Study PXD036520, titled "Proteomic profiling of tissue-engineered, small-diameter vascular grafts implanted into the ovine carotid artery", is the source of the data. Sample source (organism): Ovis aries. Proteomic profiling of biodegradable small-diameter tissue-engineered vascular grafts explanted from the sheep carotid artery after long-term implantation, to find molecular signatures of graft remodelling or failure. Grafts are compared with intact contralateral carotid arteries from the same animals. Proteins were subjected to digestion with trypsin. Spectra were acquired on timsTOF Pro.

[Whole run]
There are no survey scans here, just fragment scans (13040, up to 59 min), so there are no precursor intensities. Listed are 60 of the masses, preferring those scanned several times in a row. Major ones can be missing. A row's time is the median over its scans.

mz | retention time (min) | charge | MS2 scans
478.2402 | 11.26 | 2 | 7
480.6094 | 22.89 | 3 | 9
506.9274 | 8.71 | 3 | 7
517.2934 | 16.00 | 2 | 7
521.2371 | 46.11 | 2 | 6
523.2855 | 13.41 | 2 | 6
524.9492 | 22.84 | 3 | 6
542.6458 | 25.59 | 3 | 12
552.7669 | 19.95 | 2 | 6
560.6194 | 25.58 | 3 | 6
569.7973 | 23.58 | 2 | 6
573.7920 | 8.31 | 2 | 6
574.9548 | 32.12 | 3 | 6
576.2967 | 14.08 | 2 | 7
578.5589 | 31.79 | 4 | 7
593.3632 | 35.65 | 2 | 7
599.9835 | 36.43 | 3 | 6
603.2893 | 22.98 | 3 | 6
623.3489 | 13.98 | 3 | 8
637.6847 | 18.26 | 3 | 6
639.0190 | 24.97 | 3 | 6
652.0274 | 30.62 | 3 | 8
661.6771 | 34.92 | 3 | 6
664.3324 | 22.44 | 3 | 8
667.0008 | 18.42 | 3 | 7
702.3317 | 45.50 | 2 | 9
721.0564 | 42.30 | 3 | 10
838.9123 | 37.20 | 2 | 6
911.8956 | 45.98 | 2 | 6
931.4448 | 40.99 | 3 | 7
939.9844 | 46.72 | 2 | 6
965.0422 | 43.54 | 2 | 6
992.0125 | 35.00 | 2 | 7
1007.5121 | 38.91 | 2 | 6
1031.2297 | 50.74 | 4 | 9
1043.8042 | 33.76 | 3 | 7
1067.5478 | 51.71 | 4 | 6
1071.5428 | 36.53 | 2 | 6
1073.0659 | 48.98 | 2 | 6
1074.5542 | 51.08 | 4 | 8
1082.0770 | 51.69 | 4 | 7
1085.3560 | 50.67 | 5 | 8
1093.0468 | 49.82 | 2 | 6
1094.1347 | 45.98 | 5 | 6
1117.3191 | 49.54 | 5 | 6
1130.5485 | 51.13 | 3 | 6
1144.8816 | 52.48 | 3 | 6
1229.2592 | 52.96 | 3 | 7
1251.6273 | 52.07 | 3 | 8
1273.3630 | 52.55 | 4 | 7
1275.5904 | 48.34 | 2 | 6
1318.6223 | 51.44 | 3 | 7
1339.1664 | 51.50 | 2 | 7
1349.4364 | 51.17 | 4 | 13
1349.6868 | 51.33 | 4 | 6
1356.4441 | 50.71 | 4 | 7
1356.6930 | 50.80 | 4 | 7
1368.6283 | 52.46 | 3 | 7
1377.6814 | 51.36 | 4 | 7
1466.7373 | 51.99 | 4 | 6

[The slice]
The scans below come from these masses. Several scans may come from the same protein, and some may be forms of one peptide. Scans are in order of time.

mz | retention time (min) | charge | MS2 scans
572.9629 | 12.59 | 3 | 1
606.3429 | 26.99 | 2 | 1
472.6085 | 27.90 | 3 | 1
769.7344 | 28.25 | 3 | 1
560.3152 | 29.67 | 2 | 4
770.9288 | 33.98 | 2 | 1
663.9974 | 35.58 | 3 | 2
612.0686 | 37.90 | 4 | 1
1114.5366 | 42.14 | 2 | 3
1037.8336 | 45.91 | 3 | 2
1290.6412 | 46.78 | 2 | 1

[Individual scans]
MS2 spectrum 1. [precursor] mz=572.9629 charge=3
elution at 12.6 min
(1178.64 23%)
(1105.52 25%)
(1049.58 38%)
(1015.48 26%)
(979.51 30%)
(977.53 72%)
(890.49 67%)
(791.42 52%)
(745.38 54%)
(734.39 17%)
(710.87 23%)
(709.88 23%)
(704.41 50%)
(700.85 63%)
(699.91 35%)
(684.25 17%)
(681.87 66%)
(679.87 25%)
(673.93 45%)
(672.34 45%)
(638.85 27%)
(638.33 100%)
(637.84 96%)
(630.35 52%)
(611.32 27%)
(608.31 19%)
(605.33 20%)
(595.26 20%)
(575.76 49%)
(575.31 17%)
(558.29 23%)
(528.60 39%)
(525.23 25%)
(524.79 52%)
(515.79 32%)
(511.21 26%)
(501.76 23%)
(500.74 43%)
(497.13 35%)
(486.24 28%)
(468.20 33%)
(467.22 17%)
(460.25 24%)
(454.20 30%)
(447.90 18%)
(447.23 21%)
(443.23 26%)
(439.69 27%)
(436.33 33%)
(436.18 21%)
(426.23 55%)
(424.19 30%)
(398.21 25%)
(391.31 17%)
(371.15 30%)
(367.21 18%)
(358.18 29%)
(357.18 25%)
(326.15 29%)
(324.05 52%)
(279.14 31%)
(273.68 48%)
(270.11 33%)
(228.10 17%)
Peak identities: 704.41 y7, 791.42 y8, 890.49 y9, 977.53 y10, 524.79 y11^2+, 637.84 y13^2+, 709.88 y15^2+, 745.38 y16^2+, 443.23 b6, 630.35 y6-17, 515.79 y11-18^2+, 672.34 y14-18^2+, 700.85 y15-18^2+, 638.33 y13^2+ M+1
Shortlist: {"AGVAGSPEASVSGSKGDLK": 0.90}
Protein: PDZ domain-containing protein (JEQ12_011133, A0A835ZU67)

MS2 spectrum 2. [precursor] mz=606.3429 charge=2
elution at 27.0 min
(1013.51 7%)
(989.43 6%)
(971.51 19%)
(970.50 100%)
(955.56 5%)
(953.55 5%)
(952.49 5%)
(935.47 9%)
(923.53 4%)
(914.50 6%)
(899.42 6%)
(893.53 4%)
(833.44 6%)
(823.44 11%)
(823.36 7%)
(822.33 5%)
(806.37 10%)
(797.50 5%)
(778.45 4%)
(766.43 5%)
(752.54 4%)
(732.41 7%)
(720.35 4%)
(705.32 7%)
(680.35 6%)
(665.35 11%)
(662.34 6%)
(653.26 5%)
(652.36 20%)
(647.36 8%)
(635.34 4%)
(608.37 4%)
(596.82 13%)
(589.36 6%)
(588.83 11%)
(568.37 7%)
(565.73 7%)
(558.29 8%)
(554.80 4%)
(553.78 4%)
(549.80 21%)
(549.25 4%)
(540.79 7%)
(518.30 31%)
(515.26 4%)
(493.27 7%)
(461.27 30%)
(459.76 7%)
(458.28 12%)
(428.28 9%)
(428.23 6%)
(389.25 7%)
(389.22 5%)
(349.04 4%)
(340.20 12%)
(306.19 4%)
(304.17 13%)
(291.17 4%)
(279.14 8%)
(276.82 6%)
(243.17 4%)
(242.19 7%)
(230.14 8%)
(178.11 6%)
Peak identities: 291.17 y3, 461.27 y5, 518.30 y6, 665.35 y7, 823.44 y9, 970.50 y10, 549.80 y11^2+, 242.19 b2, 389.25 b3, 647.36 y7-18, 952.49 y10-18, 540.79 y11-18^2+
Shortlist: {"LKFGTFGGLGSK": 0.99}
Protein: PDZ domain-containing protein (JEQ12_011133, A0A835ZU67)

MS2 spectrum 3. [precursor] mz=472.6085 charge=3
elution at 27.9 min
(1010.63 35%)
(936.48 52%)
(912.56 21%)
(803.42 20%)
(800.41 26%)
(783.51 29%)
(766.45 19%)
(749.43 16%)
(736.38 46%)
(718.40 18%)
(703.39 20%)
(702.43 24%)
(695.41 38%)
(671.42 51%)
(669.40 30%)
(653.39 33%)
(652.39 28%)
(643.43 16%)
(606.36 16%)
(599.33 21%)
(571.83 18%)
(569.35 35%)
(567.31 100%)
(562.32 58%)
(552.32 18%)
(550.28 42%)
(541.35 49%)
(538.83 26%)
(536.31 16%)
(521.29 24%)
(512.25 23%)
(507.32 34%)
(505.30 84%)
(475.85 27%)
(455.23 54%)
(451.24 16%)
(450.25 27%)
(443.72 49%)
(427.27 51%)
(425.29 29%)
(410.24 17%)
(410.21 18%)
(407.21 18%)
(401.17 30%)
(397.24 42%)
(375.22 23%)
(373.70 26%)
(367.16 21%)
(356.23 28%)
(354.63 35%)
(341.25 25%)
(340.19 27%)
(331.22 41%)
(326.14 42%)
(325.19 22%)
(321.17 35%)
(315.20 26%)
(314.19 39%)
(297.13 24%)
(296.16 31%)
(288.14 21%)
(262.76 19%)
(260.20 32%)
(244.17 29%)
Peak identities: 244.17 y2, 315.20 y3, 783.51 y7, 912.56 y8, 505.30 y9^2+, 407.21 b3, 373.70 b6^2+, 425.29 y4-18, 653.39 y6-17, 562.32 y10-17^2+
Shortlist: {"FKMPEINIKAPK": 0.99}
Protein: PDZ domain-containing protein (JEQ12_011133, A0A835ZU67)

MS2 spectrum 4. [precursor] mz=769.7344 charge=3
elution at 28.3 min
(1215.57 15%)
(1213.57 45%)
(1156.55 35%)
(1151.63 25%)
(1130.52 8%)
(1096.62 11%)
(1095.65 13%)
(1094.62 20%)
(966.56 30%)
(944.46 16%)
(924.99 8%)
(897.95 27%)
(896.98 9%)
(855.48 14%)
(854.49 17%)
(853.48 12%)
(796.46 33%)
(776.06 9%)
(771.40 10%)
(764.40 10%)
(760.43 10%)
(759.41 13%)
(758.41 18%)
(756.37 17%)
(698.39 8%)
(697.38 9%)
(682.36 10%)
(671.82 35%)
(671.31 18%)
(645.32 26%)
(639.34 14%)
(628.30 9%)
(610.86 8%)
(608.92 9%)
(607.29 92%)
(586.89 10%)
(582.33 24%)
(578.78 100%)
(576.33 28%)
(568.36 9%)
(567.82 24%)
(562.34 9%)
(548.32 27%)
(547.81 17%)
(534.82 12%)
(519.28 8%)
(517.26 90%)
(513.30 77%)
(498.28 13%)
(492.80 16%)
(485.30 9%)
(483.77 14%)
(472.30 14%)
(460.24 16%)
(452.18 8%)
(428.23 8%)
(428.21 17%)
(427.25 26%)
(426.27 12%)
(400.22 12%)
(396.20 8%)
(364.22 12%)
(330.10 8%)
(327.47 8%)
Peak identities: 460.24 y4, 517.26 y5, 645.32 y6, 758.41 y7, 944.46 y9, 1156.55 y11, 578.78 y11^2+, 1213.57 y12, 607.29 y12^2+, 671.31 y13^2+, 756.37 y15^2+, 897.95 y18^2+, 513.30 b5, 697.38 b7, 796.46 b8, 853.48 b9, 427.25 b9^2+, 966.56 b10, 1094.62 b11, 547.81 b11^2+, 1151.63 b12, 576.33 b12^2+, 682.36 b14^2+, 628.30 y6-17, 428.21 y8-18^2+, 567.82 b12-17^2+, 400.22 int. KGDV, 582.33 int. PSVGLQ
Shortlist: {"IKGDVPSVGLQGPDADLQGPESK": 0.99}
Protein: PDZ domain-containing protein (JEQ12_011133, A0A835ZU67)

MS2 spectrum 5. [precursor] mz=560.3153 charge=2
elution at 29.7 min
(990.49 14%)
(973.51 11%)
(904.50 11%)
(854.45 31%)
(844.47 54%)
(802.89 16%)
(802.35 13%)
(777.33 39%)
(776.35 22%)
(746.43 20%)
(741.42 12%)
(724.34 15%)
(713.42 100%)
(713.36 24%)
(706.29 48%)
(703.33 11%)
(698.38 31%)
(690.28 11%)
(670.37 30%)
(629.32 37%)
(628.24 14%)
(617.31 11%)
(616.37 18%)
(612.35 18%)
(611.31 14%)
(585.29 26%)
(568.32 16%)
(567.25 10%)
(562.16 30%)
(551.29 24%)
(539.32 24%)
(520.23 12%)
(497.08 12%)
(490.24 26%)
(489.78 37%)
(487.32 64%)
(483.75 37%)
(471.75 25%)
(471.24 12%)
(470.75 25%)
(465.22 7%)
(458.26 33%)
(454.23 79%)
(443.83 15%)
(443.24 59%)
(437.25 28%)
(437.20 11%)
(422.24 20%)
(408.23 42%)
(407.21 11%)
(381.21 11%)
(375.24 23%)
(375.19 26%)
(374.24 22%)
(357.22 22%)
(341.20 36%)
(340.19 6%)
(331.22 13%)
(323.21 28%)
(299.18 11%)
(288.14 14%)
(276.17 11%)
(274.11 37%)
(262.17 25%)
Relative to scan 3, this peptide measures about 296.19 Da lighter. Recurring here: scan 3's b3. Moved by the same mass, divided by the ion's charge: that scan's y7 to 487.32 (y4 here), y8 to 616.37 (y5 here), y9^2+ to 357.22 (y6^2+ here).
Peak identities: 374.24 y3, 487.32 y4, 616.37 y5, 713.42 y6, 357.22 y6^2+, 844.47 y7, 276.17 b2, 407.21 b3, 973.51 b8
Shortlist: {"FKMPEINIK": 0.99}
Protein: PDZ domain-containing protein (JEQ12_011133, A0A835ZU67)

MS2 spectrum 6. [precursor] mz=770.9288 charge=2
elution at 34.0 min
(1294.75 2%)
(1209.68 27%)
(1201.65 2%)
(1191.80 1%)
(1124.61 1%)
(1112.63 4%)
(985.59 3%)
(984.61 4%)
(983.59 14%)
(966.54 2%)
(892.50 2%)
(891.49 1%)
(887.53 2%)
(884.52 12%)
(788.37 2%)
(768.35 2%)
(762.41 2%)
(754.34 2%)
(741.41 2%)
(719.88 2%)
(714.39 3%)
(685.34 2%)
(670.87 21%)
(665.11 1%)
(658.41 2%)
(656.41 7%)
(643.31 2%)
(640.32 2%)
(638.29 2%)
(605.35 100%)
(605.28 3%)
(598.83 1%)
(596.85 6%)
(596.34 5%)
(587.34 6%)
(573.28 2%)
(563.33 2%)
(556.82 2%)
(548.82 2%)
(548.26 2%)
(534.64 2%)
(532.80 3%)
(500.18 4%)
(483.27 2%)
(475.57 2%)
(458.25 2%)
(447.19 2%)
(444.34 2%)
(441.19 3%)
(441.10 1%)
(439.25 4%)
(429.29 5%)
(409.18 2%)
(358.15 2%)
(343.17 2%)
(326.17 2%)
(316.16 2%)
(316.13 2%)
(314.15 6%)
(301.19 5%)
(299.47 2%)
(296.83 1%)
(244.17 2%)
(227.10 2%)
Peak identities: 244.17 y2, 301.19 y3, 429.29 y4, 656.41 y6, 884.52 y8, 983.59 y9, 1112.63 y10, 556.82 y10^2+, 1209.68 y11, 605.35 y11^2+, 670.87 y12^2+, 714.39 y13^2+, 596.34 y11-18^2+, 314.15 b3-18, 754.34 b7-18, 762.41 precursor-17^2+, 227.10 int. PE, 316.13 int. SMP, 326.17 int. PEV, 358.15 int. MPE
Shortlist: {"ISMPEVDLNLKGPK": 0.98}
Protein: PDZ domain-containing protein (JEQ12_011133, A0A835ZU67)

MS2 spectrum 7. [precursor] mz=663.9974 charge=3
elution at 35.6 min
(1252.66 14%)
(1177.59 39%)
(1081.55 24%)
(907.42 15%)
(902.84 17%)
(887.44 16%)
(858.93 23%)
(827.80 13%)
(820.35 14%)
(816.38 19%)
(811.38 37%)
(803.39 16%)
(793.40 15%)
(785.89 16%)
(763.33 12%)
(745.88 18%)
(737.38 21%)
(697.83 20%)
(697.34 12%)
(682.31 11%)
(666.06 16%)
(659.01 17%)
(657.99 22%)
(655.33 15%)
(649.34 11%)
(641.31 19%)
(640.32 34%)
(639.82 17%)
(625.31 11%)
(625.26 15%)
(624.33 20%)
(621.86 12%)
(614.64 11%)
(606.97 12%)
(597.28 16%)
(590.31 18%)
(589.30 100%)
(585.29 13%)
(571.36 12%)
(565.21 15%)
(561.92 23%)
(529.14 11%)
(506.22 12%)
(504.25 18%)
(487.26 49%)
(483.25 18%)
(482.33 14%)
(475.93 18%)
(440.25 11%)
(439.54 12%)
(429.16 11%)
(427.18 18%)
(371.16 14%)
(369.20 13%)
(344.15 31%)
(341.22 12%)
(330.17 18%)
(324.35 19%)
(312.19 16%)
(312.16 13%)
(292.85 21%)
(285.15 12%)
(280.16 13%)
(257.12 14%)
Peak identities: 487.26 y5, 737.38 y7, 369.20 y7^2+, 483.25 y9^2+, 1177.59 y11, 589.30 y11^2+, 639.82 y12^2+, 697.34 y13^2+, 811.38 y15^2+, 858.93 y16-18^2+, 657.99 precursor-18^3+, 312.16 int. TLD-18, 312.19 int. PTL, 330.17 int. TLD, 344.15 int. DID, 429.16 int. DTPD, 655.33 int. PTLDID, 697.83 y13^2+ M+1
Shortlist: {"GPTLDIDTPDIDIHGPEGK": 0.90}
Protein: PDZ domain-containing protein (JEQ12_011133, A0A835ZU67)

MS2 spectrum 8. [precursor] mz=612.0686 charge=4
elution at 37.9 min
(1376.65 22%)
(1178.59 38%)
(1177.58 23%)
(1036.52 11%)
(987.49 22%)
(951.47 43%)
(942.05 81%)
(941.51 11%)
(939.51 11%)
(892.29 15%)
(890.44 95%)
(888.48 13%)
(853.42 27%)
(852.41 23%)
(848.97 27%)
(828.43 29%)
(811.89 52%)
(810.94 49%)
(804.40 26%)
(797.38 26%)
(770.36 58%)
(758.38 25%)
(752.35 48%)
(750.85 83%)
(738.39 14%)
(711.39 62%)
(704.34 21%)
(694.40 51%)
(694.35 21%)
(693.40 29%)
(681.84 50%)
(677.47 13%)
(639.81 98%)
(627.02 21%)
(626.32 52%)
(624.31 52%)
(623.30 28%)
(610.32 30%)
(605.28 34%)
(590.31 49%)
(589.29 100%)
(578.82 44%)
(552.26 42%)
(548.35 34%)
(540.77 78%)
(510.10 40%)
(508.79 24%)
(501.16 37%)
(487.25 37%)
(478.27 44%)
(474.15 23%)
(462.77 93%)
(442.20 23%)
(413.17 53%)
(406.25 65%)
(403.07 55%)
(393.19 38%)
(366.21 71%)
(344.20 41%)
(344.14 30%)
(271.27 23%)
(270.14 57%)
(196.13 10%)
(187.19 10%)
Against scan 7, the neutral mass is about 455.27 Da heavier. The peaks in common include scan 7's y5, y11, y11^2+ and y12^2+.
Peak identities: 487.25 y5, 624.31 y6, 852.41 y8, 540.77 y10^2+, 1177.58 y11, 589.29 y11^2+, 639.81 y12^2+, 939.51 b9, 1376.65 y13-17, 693.40 b7-18, 626.32 b12-17^2+, 344.14 int. DID
Shortlist: {"IDVKGPTLDIDTPDIDIHGPEGK": 0.90}
Protein: PDZ domain-containing protein (JEQ12_011133, A0A835ZU67)

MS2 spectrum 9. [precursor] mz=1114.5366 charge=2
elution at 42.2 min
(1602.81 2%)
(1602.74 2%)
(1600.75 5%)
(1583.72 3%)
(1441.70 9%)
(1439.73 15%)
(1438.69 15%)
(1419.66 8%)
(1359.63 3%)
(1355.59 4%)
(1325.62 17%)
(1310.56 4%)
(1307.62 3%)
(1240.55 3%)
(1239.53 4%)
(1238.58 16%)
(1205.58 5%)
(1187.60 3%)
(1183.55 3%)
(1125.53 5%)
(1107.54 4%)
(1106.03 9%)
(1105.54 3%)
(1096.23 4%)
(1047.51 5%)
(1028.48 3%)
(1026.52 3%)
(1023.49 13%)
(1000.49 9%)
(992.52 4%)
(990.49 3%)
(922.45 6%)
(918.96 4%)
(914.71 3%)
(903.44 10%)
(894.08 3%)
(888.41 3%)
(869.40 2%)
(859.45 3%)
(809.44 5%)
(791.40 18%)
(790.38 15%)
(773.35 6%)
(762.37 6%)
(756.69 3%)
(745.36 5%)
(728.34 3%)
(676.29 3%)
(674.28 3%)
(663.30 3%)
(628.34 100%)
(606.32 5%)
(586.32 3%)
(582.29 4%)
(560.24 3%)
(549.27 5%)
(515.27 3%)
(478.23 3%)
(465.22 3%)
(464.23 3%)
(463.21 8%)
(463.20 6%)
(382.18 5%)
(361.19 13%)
Peak identities: 361.19 y3, 628.34 y6, 791.40 y7, 922.45 y8, 1023.49 y9, 1238.58 y12, 1325.62 y13, 1438.69 y14, 918.96 y18^2+, 1000.49 y19^2+, 463.21 b4, 790.38 b7, 903.44 b8, 990.49 b9, 1047.51 b10, 1205.58 b12, 1600.75 b15, 1307.62 y13-18, 560.24 b5-17, 674.28 b6-17, 773.35 b7-17, 1419.66 b14-18, 1583.72 b15-17, 1105.54 precursor-18^2+, 1106.03 precursor-17^2+, 463.20 int. YANN
Shortlist: {"DLYANNVLSGGTTMYPGIADR": 0.99}
Protein: a variant or close relative of Actin, cytoplasmic 1 (ACTB, P60713)

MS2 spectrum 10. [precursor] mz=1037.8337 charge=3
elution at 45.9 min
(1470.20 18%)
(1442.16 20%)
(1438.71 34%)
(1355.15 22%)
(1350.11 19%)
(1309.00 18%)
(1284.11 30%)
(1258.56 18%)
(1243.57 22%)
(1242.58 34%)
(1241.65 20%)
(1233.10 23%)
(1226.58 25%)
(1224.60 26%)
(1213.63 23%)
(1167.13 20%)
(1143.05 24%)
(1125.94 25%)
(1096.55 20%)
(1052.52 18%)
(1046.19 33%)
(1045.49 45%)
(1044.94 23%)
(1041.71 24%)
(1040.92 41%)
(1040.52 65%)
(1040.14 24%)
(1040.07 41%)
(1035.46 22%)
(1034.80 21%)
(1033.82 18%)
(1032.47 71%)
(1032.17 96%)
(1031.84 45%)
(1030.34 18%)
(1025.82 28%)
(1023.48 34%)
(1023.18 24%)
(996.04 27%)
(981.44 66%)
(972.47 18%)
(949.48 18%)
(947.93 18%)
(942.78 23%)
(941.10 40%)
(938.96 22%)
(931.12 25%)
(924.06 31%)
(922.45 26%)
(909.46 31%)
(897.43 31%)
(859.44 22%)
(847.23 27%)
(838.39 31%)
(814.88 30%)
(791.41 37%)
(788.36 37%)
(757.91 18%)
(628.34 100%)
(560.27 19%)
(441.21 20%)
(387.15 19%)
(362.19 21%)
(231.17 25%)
Peak identities: 628.34 y6, 791.41 y7, 922.45 y8, 1023.48 y9, 1438.71 y14, 1242.58 b22^2+, 1031.84 precursor-18^3+, 1032.17 precursor-17^3+
Shortlist: {"C[+57.0215]DIDIRKDLYAN[-17.0265]NVLSGGTTMYPGIADR": 0.20, "C[+57.0215]DIDIRKDLYANN[-17.0265]VLSGGTTMYPGIADR": 0.15, "something else": 0.65}
The doubt is over which residue is modified.
Protein: a variant or close relative of Actin, cytoplasmic 1 (ACTB, P60713), if the peptide is right

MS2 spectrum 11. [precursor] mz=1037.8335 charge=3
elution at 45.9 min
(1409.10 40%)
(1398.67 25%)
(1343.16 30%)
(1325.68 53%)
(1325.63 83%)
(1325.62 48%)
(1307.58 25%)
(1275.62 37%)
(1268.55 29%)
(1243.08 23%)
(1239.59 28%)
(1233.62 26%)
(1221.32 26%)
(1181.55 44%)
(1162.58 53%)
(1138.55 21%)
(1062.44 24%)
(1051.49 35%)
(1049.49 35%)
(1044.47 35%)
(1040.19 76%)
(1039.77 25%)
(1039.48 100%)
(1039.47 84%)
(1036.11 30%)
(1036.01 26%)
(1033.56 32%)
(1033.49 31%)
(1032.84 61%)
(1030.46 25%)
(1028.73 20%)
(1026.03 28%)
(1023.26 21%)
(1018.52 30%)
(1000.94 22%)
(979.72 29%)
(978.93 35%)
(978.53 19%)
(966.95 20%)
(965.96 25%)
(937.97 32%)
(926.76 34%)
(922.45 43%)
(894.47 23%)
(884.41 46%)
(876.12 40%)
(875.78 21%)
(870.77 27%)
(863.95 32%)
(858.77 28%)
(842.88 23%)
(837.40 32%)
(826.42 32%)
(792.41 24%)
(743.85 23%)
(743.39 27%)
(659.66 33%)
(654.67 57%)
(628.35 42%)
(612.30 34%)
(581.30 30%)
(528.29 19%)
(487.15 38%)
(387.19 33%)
Peak identities: 628.35 y6, 922.45 y8, 1181.55 y11, 1325.62 y13, 826.42 y16^2+, 487.15 b4, 884.41 b7, 1275.62 b10, 837.40 b14^2+, 965.96 b17^2+, 1307.58 y13-18, 1036.01 b19-18^2+
Shortlist: {"C[+39.9949]DIDIRKDLYANNVLSGGTTMYPGIADR": 0.35, "something else": 0.65}
Protein: a variant or close relative of Actin, cytoplasmic 1 (ACTB, P60713), if the peptide is right

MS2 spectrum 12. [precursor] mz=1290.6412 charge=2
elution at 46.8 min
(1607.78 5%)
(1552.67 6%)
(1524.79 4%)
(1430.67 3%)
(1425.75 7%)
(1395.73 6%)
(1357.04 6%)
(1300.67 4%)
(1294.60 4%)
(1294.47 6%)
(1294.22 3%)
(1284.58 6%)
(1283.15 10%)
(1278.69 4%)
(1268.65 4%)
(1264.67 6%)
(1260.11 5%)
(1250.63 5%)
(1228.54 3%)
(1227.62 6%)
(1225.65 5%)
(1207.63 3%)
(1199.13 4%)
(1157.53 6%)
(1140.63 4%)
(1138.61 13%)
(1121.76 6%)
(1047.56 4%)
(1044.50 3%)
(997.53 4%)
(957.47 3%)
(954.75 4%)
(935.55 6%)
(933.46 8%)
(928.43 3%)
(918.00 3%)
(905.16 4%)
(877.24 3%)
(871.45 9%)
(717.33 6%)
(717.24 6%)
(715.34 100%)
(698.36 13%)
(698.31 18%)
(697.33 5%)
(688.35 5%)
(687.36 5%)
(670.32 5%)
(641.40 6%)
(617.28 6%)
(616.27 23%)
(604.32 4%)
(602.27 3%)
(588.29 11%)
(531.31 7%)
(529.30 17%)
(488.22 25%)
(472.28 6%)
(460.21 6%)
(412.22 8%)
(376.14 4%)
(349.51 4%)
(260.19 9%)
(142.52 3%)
Peak identities: 260.19 y2, 472.28 y4, 529.30 y5, 871.45 y8, 1138.61 y11, 1225.65 y12, 1425.75 y14, 933.46 y18^2+, 488.22 b5, 616.27 b6, 715.34 b7, 1207.63 y12-18, 604.32 y12-18^2+, 697.33 b7-18, 698.31 b7-17, 1250.63 b12-18
Shortlist: {"MGGEIQVPDLDISSPGINVEGPDIK": 0.90}
Protein: PDZ domain-containing protein (JEQ12_011133, A0A835ZU67)

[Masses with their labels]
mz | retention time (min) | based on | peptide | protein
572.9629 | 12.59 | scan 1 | AGVAGSPEASVSGSKGDLK | PDZ domain-containing protein (A0A835ZU67)
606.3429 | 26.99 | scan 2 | LKFGTFGGLGSK | PDZ domain-containing protein (A0A835ZU67)
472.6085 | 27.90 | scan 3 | FKMPEINIKAPK | PDZ domain-containing protein (A0A835ZU67)
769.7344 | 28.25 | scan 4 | IKGDVPSVGLQGPDADLQGPESK | PDZ domain-containing protein (A0A835ZU67)
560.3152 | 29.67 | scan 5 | FKMPEINIK | PDZ domain-containing protein (A0A835ZU67)
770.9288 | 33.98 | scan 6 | ISMPEVDLNLKGPK | PDZ domain-containing protein (A0A835ZU67)
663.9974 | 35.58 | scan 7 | GPTLDIDTPDIDIHGPEGK | PDZ domain-containing protein (A0A835ZU67)
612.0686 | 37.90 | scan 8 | IDVKGPTLDIDTPDIDIHGPEGK | PDZ domain-containing protein (A0A835ZU67)
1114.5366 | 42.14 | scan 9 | DLYANNVLSGGTTMYPGIADR | a variant or close relative of ACTB
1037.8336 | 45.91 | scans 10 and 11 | C[+39.9949]DIDIRKDLYANNVLSGGTTMYPGIADR (only a guess) | a variant or close relative of ACTB, if the peptide is right
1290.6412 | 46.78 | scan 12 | MGGEIQVPDLDISSPGINVEGPDIK | PDZ domain-containing protein (A0A835ZU67)

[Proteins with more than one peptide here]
- Scans 1, 2, 3, 4, 5, 6, 7, 8 and 12: 9 peptides of PDZ domain-containing protein (JEQ12_011133, A0A835ZU67). These scans cover residues 4164-4177, 4482-4493, 4588-4610, 5150-5174, 5245-5267, 5769-5787 and 5863-5874 of its 5933 residues.